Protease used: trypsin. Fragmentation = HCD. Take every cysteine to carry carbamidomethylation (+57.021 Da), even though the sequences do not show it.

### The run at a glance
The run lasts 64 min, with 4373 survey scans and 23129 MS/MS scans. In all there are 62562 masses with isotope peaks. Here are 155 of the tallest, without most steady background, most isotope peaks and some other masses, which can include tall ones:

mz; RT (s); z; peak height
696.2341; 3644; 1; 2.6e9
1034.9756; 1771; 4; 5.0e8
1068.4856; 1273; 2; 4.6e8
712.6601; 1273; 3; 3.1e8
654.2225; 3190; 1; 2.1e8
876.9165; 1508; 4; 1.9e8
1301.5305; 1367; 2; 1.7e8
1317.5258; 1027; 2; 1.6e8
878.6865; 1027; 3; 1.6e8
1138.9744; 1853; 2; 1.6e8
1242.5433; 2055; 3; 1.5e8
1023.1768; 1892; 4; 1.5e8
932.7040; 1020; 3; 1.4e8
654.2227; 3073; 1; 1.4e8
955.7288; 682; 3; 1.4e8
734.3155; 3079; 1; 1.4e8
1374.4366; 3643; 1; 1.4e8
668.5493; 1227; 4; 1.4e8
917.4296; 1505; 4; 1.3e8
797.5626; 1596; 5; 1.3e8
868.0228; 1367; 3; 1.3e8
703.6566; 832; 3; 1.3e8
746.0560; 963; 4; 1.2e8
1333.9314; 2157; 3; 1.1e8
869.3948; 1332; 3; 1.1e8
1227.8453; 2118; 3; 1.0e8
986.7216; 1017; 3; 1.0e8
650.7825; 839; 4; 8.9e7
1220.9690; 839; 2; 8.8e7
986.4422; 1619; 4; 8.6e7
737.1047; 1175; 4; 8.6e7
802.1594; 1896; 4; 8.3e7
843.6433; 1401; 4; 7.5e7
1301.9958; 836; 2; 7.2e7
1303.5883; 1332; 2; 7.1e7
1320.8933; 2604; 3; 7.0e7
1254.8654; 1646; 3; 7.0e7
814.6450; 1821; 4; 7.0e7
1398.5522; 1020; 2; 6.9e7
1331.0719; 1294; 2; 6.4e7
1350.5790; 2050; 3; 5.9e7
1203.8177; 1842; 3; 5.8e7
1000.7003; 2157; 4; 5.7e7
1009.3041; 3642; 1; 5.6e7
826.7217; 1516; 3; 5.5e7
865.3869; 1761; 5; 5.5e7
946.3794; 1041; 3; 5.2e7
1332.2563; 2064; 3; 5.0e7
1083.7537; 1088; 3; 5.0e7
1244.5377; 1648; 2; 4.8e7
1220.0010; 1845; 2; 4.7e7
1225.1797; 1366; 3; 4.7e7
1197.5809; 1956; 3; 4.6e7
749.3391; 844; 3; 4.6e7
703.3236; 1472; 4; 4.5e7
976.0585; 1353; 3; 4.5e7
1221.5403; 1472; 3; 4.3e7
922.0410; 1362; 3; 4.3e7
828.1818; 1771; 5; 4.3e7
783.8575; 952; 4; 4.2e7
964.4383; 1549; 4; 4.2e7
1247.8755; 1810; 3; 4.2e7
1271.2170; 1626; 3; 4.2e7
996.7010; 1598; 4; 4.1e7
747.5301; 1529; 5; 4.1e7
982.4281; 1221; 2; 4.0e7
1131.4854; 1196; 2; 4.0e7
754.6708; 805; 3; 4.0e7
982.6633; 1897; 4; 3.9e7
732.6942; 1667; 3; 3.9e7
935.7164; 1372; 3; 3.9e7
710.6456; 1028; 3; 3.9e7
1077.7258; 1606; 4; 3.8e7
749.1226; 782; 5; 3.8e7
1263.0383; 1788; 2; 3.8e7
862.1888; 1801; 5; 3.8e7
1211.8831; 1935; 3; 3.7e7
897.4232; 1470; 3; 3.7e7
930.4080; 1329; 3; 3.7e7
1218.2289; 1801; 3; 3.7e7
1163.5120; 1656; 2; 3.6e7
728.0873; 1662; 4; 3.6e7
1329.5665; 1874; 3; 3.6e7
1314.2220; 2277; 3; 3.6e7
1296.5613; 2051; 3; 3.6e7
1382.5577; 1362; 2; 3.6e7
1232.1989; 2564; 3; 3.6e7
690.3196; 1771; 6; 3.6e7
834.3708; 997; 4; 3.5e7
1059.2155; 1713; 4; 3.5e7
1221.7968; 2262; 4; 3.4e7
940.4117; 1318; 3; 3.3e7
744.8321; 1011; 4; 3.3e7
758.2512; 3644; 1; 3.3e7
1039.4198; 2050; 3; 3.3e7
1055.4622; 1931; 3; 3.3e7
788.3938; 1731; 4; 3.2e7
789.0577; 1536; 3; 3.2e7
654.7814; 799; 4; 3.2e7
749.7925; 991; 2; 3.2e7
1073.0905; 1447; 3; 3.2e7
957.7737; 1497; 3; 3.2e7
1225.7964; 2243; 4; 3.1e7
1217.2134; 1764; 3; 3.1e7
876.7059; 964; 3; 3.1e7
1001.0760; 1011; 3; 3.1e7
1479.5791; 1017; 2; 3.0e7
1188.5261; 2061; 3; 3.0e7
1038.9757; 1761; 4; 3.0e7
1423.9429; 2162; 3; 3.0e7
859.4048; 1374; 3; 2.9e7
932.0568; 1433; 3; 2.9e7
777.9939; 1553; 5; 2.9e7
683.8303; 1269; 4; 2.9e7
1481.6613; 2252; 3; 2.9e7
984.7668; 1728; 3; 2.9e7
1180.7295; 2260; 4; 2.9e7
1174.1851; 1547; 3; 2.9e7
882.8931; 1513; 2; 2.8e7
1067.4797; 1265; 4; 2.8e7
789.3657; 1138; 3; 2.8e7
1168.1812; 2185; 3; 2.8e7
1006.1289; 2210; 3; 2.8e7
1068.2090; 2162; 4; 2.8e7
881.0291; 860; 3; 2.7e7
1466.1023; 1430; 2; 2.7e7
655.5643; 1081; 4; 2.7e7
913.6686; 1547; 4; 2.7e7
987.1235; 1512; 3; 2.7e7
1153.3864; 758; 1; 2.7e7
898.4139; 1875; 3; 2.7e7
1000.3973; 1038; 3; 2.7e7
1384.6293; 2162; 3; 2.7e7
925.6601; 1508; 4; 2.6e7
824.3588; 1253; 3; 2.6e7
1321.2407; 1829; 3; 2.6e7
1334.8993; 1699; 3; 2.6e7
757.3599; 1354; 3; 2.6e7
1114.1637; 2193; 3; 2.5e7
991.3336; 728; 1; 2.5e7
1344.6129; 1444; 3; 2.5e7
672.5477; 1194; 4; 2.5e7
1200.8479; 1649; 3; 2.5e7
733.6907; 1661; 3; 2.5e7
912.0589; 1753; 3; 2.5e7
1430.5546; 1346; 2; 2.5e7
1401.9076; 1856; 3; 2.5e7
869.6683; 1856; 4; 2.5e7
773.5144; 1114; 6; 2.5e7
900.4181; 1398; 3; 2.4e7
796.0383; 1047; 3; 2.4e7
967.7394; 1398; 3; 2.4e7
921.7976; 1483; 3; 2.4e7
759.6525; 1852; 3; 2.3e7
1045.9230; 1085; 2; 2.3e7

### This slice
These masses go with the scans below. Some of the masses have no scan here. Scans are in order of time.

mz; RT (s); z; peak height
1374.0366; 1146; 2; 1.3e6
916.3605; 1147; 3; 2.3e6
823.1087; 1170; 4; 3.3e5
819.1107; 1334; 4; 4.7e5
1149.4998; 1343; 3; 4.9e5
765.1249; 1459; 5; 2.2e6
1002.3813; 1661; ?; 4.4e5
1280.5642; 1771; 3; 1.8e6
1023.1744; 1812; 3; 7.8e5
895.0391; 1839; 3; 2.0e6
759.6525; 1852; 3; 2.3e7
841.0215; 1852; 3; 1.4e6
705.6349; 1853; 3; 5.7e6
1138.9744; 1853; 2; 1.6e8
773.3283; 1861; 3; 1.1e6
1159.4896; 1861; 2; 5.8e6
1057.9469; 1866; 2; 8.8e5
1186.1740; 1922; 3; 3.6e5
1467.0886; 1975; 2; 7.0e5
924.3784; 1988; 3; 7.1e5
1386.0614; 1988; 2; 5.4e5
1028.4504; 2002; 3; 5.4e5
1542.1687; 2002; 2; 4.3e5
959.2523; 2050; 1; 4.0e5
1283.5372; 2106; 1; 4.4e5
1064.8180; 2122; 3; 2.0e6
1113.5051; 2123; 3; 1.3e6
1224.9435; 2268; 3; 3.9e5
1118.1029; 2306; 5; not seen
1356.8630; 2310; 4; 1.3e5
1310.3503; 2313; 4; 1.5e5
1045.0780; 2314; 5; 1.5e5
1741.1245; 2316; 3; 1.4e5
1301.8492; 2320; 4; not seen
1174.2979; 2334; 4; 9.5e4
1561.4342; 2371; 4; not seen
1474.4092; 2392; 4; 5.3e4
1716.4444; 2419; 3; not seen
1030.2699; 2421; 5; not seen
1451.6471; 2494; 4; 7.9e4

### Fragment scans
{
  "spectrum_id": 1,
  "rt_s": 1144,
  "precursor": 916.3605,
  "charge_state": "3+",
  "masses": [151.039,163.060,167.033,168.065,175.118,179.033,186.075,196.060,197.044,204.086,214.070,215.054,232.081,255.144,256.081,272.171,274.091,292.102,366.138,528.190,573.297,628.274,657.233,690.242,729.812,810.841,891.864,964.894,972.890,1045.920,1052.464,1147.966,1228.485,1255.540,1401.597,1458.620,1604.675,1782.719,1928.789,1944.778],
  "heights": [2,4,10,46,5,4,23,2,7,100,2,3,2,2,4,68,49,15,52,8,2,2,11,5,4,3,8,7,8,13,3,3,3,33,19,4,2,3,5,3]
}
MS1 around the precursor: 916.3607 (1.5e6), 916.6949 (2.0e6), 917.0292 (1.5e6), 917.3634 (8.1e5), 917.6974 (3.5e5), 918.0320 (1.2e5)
Matched peaks: 175.118 [y1 +R], 272.171 [y2 +P], 573.297 [y5 +SVD], 255.144 [y2-17], 168.065 [ox HexNAc-2H2O], 186.075 [ox HexNAc-H2O], 204.086 [ox HexNAc], 274.091 [ox NeuAc-H2O], 292.102 [ox NeuAc], 366.138 [ox HexHexNAc], 528.190 [ox Hex2HexNAc], 628.274 [Y1^2], 657.233 [ox HexHexNAcNeuAc], 729.812 [Y2^2], 810.841 [Y3^2], 891.864 [Y4^2], 972.890 [Y5^2], 1052.464 [Y0], 1255.540 [Y1], 1401.597 [Y1+Fuc], 1458.620 [Y2], 1604.675 [Y2+Fuc], 1782.719 [Y4], 1944.778 [Y5]
Best match: SYN(HexNAc3Hex4Fuc1NeuAc1)DSVDPR
Est. probability: 0.90

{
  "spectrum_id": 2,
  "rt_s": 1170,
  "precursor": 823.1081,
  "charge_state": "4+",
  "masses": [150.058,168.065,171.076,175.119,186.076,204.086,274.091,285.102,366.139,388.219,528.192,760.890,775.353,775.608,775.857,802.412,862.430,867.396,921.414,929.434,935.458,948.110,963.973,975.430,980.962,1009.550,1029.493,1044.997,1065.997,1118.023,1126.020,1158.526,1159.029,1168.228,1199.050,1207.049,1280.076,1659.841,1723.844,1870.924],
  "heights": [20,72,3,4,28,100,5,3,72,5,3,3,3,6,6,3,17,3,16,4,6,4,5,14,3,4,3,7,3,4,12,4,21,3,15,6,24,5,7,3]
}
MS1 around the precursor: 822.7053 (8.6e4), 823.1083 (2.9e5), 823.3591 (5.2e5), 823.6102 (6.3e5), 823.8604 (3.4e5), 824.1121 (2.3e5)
Matched peaks: 175.119 [y1 +R], 1009.550 [y9], 285.102 [b2 +M(ox)H], 168.065 [ox HexNAc-2H2O], 186.076 [ox HexNAc-H2O], 204.086 [ox HexNAc], 366.139 [ox HexHexNAc], 528.192 [ox Hex2HexNAc], 760.890 [Y0^2], 862.430 [Y1^2], 935.458 [Y1+Fuc^2], 963.973 [Y2^2], 1044.997 [Y3^2], 1126.020 [Y4^2], 1207.049 [Y5^2], 1723.844 [Y1]
Best match: M(ox)HLNGSNVQVLHR carrying about 1769 Da of N-glycan of unsettled composition
Est. probability: 0.90

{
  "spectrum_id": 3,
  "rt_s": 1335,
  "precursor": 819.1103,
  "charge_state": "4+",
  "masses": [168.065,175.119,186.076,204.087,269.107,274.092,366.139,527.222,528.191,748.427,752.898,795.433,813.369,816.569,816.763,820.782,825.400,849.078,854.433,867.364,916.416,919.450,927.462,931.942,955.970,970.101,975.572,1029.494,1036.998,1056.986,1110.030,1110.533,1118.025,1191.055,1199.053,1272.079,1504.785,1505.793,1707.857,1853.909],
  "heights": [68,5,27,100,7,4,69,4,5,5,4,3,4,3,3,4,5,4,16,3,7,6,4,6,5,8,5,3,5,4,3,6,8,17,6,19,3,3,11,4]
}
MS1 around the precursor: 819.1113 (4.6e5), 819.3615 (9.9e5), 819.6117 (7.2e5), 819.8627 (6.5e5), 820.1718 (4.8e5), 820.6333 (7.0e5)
Matched peaks: nothing assigned
Best match: unassigned

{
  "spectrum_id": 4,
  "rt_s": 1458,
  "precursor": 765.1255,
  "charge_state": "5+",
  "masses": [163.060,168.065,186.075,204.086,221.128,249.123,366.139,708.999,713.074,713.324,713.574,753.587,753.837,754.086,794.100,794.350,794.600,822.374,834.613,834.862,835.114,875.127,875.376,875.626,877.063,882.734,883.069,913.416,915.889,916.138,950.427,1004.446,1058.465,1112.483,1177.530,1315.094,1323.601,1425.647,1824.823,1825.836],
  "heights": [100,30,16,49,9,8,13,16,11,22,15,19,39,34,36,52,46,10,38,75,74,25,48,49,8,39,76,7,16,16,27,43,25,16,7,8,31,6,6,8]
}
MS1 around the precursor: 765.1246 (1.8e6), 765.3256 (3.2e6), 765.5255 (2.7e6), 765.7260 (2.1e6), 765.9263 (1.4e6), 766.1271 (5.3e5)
Matched peaks: nothing assigned
Best match: unknown

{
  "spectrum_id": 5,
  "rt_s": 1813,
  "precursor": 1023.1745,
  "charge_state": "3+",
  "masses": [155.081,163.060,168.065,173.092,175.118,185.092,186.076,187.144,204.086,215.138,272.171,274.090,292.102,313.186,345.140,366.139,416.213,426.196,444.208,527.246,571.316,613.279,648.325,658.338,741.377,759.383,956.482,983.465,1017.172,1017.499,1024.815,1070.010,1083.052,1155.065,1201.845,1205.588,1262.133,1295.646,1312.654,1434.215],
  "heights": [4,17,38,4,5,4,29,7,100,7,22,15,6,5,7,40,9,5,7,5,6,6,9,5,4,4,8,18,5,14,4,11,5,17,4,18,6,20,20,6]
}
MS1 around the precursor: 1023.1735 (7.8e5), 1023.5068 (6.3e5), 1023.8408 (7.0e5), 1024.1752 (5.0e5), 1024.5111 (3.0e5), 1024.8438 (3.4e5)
Matched peaks: 613.279 [y5], 983.465 [y9], 1295.646 [y12 +PSK], 648.325 [y12^2], 1070.010 [y20^2], 1155.065 [y22^2 +GI], 1205.588 [y23^2 +T], 1262.133 [y24^2 +L], 1312.654 [y25^2 +T], 173.092 [b2 +AT], 345.140 [b4 +DG], 444.208 [b5 +V], 658.338 [b7 +TL], 759.383 [b8 +T], 155.081 [b2-18], 426.196 [b5-18], 527.246 [b6-18], 741.377 [b8-18], 416.213 [a5], 1017.172 [precursor-18^3], 1017.499 [precursor-17^3], 313.186 [int PSK]
Best match: ATDGVTLTGINQTGDQSLPSKPSSVSSYEK
Est. probability: 0.90

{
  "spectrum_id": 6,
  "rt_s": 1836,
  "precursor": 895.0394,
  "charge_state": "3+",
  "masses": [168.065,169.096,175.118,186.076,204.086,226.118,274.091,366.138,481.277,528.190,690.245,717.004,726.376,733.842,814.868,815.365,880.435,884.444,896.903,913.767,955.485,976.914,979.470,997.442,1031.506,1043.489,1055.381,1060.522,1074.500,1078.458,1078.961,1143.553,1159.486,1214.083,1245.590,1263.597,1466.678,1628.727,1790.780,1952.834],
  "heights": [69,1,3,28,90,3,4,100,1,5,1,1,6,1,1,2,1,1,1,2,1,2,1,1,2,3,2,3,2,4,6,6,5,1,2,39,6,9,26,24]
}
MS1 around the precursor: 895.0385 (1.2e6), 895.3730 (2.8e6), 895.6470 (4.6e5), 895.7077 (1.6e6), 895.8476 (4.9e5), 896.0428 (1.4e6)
Matched peaks: nothing assigned
Best match: no confident match

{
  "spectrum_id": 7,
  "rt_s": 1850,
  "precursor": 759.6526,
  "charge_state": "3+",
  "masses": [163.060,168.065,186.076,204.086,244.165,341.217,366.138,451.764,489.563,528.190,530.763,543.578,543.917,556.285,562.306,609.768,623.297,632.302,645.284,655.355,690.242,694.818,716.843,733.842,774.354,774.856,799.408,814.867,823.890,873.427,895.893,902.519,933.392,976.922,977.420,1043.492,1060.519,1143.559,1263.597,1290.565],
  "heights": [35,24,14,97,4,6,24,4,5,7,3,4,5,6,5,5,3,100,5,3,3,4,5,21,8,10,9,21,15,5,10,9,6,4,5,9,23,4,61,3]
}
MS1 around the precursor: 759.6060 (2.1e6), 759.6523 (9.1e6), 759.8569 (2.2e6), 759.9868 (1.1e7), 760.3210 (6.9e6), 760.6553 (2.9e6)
Matched peaks: 556.285 [y4], 655.355 [y5 +V], 799.408 [y7 +GS], 168.065 [ox HexNAc-2H2O], 186.076 [ox HexNAc-H2O], 204.086 [ox HexNAc], 366.138 [ox HexHexNAc], 489.563 [Y2^3], 528.190 [ox Hex2HexNAc], 530.763 [Y0^2], 543.578 [Y3^3], 632.302 [Y1^2], 733.842 [Y2^2], 814.867 [Y3^2], 895.893 [Y4^2], 976.922 [Y5^2], 1060.519 [Y0], 1263.597 [Y1], 543.917 [Y3^3+i], 977.420 [Y5^2+i]
Best match: FN(HexNAc2Hex5)GSVSFFR
Est. probability: 0.90

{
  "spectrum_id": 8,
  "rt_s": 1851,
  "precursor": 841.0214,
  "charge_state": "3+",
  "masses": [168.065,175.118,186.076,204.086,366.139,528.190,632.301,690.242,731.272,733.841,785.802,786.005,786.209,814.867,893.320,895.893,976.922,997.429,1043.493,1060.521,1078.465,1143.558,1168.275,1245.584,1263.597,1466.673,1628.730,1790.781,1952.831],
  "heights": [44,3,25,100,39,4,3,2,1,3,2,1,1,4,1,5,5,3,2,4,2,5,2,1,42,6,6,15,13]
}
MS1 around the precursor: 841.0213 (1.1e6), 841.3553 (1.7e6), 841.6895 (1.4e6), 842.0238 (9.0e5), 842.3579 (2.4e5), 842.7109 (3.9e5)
Matched peaks: nothing assigned
Best match: none found

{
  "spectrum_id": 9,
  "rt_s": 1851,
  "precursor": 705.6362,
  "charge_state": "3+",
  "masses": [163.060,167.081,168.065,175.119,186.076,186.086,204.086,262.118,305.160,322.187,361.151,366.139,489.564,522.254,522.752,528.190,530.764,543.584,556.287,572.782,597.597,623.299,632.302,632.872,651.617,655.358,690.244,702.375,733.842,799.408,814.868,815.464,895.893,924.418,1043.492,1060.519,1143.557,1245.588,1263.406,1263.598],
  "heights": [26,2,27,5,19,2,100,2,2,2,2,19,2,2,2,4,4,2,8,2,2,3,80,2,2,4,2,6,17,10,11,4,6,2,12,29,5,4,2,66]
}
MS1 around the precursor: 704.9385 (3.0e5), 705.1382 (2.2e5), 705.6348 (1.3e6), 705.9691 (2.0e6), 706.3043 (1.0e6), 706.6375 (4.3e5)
Matched peaks: 175.119 [y1 +R], 322.187 [y2 +F], 556.287 [y4 +SF], 655.358 [y5 +V], 799.408 [y7 +GS], 262.118 [b2 +FN], 305.160 [y2-17], 168.065 [ox HexNAc-2H2O], 186.076 [ox HexNAc-H2O], 204.086 [ox HexNAc], 366.139 [ox HexHexNAc], 489.564 [Y2^3], 528.190 [ox Hex2HexNAc], 530.764 [Y0^2], 543.584 [Y3^3], 597.597 [Y4^3], 632.302 [Y1^2], 651.617 [Y5^3], 733.842 [Y2^2], 814.868 [Y3^2], 895.893 [Y4^2], 1060.519 [Y0], 1263.598 [Y1]
Best match: FN(HexNAc2Hex4)GSVSFFR
Est. probability: 0.90

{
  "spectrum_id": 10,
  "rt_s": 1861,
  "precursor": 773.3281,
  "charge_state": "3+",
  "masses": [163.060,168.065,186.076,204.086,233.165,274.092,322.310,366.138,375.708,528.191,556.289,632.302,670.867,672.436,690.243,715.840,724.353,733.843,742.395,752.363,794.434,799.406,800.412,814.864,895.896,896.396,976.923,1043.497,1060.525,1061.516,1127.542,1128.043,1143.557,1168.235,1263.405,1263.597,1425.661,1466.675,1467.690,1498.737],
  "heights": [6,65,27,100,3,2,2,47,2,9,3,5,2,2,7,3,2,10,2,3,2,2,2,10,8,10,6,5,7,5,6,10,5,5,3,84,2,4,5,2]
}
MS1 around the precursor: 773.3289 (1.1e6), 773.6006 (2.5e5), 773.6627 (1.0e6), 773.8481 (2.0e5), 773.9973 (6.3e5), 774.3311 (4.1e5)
Matched peaks: 556.289 [y4], 742.395 [y6 +SV], 799.406 [y7 +G], 168.065 [ox HexNAc-2H2O], 186.076 [ox HexNAc-H2O], 204.086 [ox HexNAc], 366.138 [ox HexHexNAc], 528.191 [ox Hex2HexNAc], 632.302 [Y1^2], 733.843 [Y2^2], 814.864 [Y3^2], 895.896 [Y4^2], 976.923 [Y5^2], 1060.525 [Y0], 1263.597 [Y1], 1466.675 [Y2], 896.396 [Y4^2+i], 1467.690 [Y2+i]
Best match: FN(HexNAc3Hex4)GSVSFFR
Est. probability: 0.90

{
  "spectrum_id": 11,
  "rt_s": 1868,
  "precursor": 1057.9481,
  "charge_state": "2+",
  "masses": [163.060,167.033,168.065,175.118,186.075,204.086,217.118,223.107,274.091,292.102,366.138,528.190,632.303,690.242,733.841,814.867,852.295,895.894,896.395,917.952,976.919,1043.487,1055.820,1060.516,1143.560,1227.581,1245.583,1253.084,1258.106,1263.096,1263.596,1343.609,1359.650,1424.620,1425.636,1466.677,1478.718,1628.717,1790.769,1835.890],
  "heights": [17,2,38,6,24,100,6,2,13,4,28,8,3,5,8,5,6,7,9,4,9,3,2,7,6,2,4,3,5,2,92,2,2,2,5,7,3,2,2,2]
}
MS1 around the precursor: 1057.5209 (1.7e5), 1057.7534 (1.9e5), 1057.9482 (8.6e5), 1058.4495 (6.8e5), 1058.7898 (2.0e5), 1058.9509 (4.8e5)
Matched peaks: nothing assigned
Best match: no peptide assigned

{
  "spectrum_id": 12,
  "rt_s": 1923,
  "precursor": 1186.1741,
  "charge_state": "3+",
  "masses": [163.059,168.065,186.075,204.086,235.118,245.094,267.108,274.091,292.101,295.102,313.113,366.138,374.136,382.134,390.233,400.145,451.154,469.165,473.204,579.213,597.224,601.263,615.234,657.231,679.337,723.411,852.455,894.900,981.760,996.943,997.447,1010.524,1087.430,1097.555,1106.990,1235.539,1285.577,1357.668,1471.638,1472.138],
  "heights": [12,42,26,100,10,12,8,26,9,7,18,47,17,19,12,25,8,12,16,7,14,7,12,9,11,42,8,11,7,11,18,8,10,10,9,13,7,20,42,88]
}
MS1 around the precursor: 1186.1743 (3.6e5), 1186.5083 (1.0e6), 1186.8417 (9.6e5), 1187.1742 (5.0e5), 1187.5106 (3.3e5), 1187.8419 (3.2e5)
Matched peaks: 390.233 [y4], 723.411 [y7 +PHV], 852.455 [y8 +E], 1010.524 [y10 +SA], 1097.555 [y11 +S], 1357.668 [y13 +PY], 679.337 [y13^2], 894.900 [y18^2], 996.943 [y20^2 +GF], 1106.990 [y22^2 +GY], 1235.539 [y24^2 +QE], 1471.638 [y28^2], 313.113 [b4], 400.145 [b5 +S], 615.234 [b7 +SQ], 1087.430 [b11], 295.102 [b4-18], 382.134 [b5-18], 469.165 [b6-18], 597.224 [b7-18], 374.136 [int PM(ox)E], 473.204 [int PM(ox)EV], 601.263 [int PM(ox)EVQ], 997.447 [y20^2+i], 1472.138 [y28^2+i]
Best match: (pyro)-QGSGSSQPM(ox)EVQEGYGFGSGDDPYSSAEPHVSGVK
Est. probability: 0.90

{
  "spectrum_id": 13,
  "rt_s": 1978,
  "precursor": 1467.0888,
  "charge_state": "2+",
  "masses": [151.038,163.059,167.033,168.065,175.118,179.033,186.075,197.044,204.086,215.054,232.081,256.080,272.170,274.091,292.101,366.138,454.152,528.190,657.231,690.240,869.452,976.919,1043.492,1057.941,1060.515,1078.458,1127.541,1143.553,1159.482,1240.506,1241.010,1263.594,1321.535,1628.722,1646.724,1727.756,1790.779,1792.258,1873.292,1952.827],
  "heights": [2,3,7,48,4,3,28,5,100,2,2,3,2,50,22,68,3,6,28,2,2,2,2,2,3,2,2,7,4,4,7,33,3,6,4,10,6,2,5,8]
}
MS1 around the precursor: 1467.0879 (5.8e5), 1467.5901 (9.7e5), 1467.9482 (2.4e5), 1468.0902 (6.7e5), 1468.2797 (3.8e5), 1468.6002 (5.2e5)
Matched peaks: nothing assigned
Best match: unknown

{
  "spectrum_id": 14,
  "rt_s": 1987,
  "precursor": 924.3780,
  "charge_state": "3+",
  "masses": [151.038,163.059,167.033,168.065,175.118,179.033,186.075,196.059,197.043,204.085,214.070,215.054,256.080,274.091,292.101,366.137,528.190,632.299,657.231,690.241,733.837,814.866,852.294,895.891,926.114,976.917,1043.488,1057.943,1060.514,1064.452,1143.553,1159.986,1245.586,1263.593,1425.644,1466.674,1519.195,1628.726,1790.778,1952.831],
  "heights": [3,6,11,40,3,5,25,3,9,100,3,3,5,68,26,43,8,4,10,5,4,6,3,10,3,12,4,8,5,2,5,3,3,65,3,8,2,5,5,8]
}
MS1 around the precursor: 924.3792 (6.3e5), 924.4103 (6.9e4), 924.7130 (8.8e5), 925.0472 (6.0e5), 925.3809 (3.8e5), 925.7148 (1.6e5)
Matched peaks: nothing assigned
Best match: unassigned

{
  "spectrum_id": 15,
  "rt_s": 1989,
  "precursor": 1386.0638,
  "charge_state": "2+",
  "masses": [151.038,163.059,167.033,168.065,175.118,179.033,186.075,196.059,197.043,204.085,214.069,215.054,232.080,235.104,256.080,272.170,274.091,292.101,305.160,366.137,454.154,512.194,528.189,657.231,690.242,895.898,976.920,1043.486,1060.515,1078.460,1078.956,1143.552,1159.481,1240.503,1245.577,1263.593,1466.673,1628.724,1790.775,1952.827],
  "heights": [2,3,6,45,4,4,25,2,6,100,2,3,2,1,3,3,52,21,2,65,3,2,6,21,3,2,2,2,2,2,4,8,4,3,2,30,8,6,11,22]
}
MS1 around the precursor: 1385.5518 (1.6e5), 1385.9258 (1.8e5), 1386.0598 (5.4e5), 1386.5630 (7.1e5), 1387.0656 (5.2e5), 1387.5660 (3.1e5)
Matched peaks: nothing assigned
Best match: no confident match

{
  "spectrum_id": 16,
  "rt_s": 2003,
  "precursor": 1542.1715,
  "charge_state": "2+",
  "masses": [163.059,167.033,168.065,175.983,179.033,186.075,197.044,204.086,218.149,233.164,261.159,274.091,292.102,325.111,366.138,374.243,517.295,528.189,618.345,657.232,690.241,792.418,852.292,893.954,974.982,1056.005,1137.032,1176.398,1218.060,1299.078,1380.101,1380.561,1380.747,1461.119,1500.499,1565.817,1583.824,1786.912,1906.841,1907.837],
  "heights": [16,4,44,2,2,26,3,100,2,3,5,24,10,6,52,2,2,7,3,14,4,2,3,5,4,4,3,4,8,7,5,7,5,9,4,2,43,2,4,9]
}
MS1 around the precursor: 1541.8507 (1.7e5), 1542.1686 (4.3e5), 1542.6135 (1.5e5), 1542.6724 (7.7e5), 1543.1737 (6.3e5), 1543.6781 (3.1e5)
Matched peaks: 218.149 [y2 +AK], 517.295 [y5 +GIE], 618.345 [y6 +T], 261.159 [b2 +IF], 374.243 [b3 +I], 233.164 [a2], 168.065 [ox HexNAc-2H2O], 186.075 [ox HexNAc-H2O], 204.086 [ox HexNAc], 366.138 [ox HexHexNAc], 528.189 [ox Hex2HexNAc], 792.418 [Y1^2], 893.954 [Y2^2], 974.982 [Y3^2], 1056.005 [Y4^2], 1137.032 [Y5^2], 1380.747 [Y0], 1583.824 [Y1], 1786.912 [Y2]
Best match: IFIFNQTGIEAK with an N-glycan of about 1703 Da, composition not settled
Est. probability: 0.90

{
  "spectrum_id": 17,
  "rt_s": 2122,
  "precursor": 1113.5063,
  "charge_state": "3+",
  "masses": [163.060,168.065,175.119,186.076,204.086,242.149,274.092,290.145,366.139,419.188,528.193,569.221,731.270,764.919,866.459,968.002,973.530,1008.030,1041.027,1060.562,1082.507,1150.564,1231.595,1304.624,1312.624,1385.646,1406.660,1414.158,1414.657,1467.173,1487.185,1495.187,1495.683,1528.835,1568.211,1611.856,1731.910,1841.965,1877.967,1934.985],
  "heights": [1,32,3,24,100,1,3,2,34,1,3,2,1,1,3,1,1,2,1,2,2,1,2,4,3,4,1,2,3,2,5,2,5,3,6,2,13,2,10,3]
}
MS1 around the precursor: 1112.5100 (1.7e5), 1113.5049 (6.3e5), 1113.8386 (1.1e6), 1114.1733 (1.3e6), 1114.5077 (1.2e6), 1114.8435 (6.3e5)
Matched peaks: 175.119 [y1 +R], 290.145 [y2 +D], 419.188 [y3 +E], 973.530 [y8], 1060.562 [y9 +S], 242.149 [b3 +LGA], 168.065 [ox HexNAc-2H2O], 186.076 [ox HexNAc-H2O], 204.086 [ox HexNAc], 366.139 [ox HexHexNAc], 528.193 [ox Hex2HexNAc], 764.919 [Y0^2], 968.002 [Y2^2], 1041.027 [Y2+Fuc^2], 1528.835 [Y0], 1731.910 [Y1], 1877.967 [Y1+Fuc], 1934.985 [Y2]
Best match: LGALN(HexNAc5Hex4Fuc1)SSLQLLEDR
Est. probability: 0.90

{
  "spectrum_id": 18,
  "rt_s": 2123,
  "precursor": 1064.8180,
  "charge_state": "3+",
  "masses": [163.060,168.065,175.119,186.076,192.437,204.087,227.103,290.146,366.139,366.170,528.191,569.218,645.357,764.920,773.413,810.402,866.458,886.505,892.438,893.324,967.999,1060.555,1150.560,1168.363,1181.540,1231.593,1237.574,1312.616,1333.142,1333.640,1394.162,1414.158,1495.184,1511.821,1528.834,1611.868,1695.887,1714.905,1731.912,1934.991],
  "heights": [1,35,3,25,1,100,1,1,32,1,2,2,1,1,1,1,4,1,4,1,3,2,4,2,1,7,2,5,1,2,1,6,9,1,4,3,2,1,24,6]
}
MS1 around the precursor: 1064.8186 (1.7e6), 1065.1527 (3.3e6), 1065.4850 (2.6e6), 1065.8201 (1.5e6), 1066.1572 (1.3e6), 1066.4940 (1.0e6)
Matched peaks: 175.119 [y1 +R], 290.146 [y2 +D], 645.357 [y5 +LLE], 773.413 [y6 +Q], 886.505 [y7 +L], 1060.555 [y9 +SS], 168.065 [ox HexNAc-2H2O], 186.076 [ox HexNAc-H2O], 204.087 [ox HexNAc], 366.139 [ox HexHexNAc], 528.191 [ox Hex2HexNAc], 764.920 [Y0^2], 967.999 [Y2^2], 1528.834 [Y0], 1731.912 [Y1], 1934.991 [Y2]
Best match: LGALN(HexNAc5Hex4)SSLQLLEDR
Est. probability: 0.90

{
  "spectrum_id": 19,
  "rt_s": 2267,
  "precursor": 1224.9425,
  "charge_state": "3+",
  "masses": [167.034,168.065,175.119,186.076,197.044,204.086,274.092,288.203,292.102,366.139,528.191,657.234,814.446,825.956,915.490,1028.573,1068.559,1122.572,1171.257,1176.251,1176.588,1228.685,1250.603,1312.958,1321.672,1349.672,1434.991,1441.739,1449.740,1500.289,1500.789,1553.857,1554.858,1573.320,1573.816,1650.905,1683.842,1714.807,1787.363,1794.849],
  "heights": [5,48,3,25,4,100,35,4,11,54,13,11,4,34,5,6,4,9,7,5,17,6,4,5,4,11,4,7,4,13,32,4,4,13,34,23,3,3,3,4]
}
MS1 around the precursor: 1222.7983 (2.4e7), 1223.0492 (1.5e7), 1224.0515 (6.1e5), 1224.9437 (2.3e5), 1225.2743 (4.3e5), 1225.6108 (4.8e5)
Matched peaks: 175.119 [y1 +R], 288.203 [y2 +L], 814.446 [y7], 915.490 [y8 +T], 1028.573 [y9 +L], 1228.685 [y11 +TV], 1553.857 [y14 +PEV], 1650.905 [y15 +P], 825.956 [y15^2], 168.065 [ox HexNAc-2H2O], 186.076 [ox HexNAc-H2O], 204.086 [ox HexNAc], 366.139 [ox HexHexNAc], 528.191 [ox Hex2HexNAc], 1176.251 [Y4^3], 1500.289 [Y1^2], 1573.320 [Y1+Fuc^2], 1176.588 [Y4^3+i], 1500.789 [Y1^2+i], 1554.858 [y14+i], 1573.816 [Y1+Fuc^2+i]
Best match: RSNYTPITNVPPEVTVLTNSPVELR plus an N-glycan near 876 Da; its composition is open
Est. probability: 0.90

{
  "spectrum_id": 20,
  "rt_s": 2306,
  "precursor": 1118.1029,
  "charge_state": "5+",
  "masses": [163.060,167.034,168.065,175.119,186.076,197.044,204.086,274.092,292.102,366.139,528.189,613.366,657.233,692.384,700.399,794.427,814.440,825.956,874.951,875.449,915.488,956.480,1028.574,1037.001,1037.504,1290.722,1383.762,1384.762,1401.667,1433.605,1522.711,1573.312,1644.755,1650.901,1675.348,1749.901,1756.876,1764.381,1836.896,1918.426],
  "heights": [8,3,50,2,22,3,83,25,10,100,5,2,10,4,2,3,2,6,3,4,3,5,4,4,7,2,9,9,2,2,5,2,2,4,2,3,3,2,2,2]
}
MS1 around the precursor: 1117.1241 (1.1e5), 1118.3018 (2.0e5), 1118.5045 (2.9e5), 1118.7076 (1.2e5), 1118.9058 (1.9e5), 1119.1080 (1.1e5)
Matched peaks: nothing assigned
Best match: unidentified

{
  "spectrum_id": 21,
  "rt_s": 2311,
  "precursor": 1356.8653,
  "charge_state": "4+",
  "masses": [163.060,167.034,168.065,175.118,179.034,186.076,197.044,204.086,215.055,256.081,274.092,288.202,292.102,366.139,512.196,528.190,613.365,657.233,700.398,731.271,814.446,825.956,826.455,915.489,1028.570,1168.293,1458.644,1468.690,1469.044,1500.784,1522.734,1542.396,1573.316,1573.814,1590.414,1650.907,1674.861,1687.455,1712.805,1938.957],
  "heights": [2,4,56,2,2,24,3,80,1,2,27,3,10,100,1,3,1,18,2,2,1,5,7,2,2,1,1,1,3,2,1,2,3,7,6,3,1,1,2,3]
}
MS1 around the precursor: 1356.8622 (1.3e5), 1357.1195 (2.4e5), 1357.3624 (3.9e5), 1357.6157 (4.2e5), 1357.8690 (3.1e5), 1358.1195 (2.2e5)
Matched peaks: 175.118 [y1 +R], 288.202 [y2 +L], 613.365 [y5 +PVE], 700.398 [y6 +S], 814.446 [y7 +N], 915.489 [y8 +T], 1028.570 [y9 +L], 1650.907 [y15], 825.956 [y15^2], 168.065 [ox HexNAc-2H2O], 186.076 [ox HexNAc-H2O], 204.086 [ox HexNAc], 274.092 [ox NeuAc-H2O], 292.102 [ox NeuAc], 366.139 [ox HexHexNAc], 512.196 [ox HexHexNAcFuc], 528.190 [ox Hex2HexNAc], 657.233 [ox HexHexNAcNeuAc], 1573.316 [Y1+Fuc^2], 1674.861 [Y2+Fuc^2], 826.455 [y15^2+i], 1573.814 [Y1+Fuc^2+i]
Best match: RSN(HexNAc6Hex6Fuc1NeuAc1)YTPITNVPPEVTVLTNSPVELR
Est. probability: 0.90

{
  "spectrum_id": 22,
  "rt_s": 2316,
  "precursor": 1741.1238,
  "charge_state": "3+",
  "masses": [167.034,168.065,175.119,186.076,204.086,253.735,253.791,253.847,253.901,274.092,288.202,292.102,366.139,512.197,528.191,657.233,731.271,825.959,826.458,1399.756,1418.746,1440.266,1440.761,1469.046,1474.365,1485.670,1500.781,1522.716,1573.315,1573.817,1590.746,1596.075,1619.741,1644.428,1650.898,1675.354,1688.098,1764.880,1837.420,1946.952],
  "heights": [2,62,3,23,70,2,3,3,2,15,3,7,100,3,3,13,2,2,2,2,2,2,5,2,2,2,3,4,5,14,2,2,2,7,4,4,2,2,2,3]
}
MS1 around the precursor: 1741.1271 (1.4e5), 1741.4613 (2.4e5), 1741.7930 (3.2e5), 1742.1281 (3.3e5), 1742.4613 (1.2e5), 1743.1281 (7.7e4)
Matched peaks: nothing assigned
Best match: not identified

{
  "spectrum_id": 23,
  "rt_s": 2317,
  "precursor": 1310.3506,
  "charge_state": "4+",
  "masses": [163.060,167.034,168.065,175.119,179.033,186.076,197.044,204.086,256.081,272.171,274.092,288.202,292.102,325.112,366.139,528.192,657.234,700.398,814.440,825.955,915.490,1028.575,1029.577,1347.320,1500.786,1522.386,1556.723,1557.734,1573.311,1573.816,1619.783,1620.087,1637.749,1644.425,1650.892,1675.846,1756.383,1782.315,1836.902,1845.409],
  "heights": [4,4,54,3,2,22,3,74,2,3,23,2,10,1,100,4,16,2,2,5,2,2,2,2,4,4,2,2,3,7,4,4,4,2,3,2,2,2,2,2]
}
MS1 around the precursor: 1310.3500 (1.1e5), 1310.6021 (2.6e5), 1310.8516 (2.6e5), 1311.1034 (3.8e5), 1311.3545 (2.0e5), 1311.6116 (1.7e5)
Matched peaks: nothing assigned
Best match: unidentified

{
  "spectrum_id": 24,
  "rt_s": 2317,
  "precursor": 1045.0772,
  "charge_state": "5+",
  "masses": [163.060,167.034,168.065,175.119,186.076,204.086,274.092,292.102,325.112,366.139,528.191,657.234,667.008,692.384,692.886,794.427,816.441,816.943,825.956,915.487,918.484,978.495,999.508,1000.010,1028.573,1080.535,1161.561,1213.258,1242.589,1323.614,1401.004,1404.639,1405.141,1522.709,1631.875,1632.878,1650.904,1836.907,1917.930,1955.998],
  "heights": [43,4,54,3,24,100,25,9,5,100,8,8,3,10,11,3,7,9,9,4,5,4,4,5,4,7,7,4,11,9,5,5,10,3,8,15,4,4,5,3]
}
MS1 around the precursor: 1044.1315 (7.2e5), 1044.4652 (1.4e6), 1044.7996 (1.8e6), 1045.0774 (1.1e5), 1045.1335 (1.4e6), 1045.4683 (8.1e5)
Matched peaks: nothing assigned
Best match: no peptide assigned

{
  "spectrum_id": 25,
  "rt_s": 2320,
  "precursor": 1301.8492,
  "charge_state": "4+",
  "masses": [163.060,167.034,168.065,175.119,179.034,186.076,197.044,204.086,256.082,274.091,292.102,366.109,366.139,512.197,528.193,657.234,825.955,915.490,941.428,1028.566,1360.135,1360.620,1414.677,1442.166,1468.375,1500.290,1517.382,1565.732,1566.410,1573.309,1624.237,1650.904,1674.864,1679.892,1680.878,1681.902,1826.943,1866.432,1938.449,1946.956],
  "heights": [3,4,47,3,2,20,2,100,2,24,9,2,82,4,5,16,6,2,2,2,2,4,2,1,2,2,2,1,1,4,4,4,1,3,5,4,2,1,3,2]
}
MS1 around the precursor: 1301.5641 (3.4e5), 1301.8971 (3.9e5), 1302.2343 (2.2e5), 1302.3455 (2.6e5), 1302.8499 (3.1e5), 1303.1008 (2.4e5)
Matched peaks: nothing assigned
Best match: unknown

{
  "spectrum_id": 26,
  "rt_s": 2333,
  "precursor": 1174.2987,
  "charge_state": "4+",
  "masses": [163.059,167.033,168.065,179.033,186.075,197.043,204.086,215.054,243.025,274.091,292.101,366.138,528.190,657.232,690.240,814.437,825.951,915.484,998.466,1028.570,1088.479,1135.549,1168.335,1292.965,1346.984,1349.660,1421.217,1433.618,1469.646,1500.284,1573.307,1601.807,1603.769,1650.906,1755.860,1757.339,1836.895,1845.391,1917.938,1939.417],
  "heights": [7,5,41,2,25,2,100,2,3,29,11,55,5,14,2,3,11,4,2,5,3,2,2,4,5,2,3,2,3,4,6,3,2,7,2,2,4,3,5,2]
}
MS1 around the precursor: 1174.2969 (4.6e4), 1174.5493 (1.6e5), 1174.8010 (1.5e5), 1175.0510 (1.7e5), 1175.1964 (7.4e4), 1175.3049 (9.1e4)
Matched peaks: nothing assigned
Best match: unknown

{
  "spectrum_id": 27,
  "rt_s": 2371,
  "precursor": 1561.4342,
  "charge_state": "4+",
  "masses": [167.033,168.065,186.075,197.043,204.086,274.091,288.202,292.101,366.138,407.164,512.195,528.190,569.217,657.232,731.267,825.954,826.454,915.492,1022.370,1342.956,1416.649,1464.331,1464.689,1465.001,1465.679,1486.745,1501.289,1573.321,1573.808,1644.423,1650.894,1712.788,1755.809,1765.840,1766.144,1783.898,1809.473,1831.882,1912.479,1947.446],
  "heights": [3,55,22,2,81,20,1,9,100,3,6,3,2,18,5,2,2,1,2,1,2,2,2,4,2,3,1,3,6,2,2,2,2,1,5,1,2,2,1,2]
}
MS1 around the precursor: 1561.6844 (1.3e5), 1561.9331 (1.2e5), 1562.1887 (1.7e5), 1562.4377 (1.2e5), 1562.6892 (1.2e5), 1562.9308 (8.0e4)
Matched peaks: nothing assigned
Best match: no reliable match

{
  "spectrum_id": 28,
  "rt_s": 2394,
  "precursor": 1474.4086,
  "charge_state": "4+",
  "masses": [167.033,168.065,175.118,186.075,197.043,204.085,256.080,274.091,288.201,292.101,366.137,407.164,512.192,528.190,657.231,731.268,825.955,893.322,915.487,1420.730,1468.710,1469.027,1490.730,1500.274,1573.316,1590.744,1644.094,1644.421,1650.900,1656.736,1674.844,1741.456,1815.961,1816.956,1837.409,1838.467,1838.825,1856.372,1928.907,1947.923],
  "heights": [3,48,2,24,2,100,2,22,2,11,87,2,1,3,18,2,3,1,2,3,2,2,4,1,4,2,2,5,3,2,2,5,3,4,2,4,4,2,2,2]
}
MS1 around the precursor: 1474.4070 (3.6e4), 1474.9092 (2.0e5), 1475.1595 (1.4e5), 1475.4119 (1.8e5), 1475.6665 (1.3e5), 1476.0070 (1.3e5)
Matched peaks: nothing assigned
Best match: unidentified

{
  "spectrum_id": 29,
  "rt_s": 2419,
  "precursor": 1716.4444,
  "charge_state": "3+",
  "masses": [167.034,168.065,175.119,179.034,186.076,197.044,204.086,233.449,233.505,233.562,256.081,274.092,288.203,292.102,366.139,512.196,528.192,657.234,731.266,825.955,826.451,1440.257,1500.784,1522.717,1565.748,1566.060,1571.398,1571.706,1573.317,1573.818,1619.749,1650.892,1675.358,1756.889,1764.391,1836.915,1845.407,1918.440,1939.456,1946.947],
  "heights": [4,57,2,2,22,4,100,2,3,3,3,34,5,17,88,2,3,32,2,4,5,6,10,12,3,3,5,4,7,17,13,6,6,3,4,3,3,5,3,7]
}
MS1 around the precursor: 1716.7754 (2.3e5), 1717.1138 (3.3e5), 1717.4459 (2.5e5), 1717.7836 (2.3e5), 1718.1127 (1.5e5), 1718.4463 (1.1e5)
Matched peaks: nothing assigned
Best match: no confident match

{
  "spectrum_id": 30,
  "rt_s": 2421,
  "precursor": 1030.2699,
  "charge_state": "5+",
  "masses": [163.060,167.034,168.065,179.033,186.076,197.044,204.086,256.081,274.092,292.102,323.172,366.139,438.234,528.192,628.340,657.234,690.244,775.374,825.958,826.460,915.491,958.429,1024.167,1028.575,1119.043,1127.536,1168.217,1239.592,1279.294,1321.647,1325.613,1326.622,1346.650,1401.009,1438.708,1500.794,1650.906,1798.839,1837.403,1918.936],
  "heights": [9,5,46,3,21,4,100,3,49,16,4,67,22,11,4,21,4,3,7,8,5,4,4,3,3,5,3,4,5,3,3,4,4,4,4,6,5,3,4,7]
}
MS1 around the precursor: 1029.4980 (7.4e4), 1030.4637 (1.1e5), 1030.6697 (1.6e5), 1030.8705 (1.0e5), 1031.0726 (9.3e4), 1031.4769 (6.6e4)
Matched peaks: nothing assigned
Best match: no peptide assigned

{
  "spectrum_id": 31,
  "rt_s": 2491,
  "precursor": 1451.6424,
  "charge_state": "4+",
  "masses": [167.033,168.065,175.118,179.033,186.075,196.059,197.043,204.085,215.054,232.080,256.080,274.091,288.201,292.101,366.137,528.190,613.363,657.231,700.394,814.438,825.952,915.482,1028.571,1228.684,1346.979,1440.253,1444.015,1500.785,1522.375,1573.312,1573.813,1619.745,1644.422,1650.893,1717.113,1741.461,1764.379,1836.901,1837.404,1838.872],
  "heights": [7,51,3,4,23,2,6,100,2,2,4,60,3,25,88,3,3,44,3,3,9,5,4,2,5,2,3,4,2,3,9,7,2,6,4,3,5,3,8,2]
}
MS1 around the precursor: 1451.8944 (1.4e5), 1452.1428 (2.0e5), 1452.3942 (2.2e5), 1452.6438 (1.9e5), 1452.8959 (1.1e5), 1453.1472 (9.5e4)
Matched peaks: nothing assigned
Best match: unknown

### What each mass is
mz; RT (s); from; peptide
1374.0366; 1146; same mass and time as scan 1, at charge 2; SYN(HexNAc3Hex4Fuc1NeuAc1)DSVDPR
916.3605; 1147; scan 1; SYN(HexNAc3Hex4Fuc1NeuAc1)DSVDPR
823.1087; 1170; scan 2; M(ox)HLNGSNVQVLHR plus an N-glycan near 1769 Da; its composition is open
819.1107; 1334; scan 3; unknown
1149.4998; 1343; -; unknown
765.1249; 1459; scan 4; unknown
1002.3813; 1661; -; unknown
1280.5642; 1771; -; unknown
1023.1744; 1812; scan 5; ATDGVTLTGINQTGDQSLPSKPSSVSSYEK
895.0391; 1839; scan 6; unknown
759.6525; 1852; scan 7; FN(HexNAc2Hex5)GSVSFFR
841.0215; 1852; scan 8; unknown
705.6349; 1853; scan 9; FN(HexNAc2Hex4)GSVSFFR
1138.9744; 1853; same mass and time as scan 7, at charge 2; FN(HexNAc2Hex5)GSVSFFR
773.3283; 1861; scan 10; FN(HexNAc3Hex4)GSVSFFR
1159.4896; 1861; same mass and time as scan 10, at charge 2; FN(HexNAc3Hex4)GSVSFFR
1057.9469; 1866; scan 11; unknown
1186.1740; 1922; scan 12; (pyro)-QGSGSSQPM(ox)EVQEGYGFGSGDDPYSSAEPHVSGVK
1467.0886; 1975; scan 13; unknown
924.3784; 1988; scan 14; unknown
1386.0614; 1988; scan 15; unknown
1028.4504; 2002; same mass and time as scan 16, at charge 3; IFIFNQTGIEAK plus an N-glycan near 1703 Da; its composition is open
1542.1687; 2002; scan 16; IFIFNQTGIEAK carrying about 1703 Da of N-glycan of unsettled composition
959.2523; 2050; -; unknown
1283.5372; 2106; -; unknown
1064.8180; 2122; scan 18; LGALN(HexNAc5Hex4)SSLQLLEDR
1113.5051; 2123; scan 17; LGALN(HexNAc5Hex4Fuc1)SSLQLLEDR
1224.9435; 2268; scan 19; RSNYTPITNVPPEVTVLTNSPVELR, glycosylated (about 876 Da of glycan, composition uncertain)
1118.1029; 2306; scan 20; unknown
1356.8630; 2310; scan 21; RSN(HexNAc6Hex6Fuc1NeuAc1)YTPITNVPPEVTVLTNSPVELR
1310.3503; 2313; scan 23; unknown
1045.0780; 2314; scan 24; unknown
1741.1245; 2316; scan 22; unknown
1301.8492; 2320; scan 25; unknown
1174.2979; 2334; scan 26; unknown
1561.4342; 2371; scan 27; unknown
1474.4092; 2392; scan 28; unknown
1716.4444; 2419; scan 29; unknown
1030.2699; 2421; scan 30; unknown
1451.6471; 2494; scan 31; unknown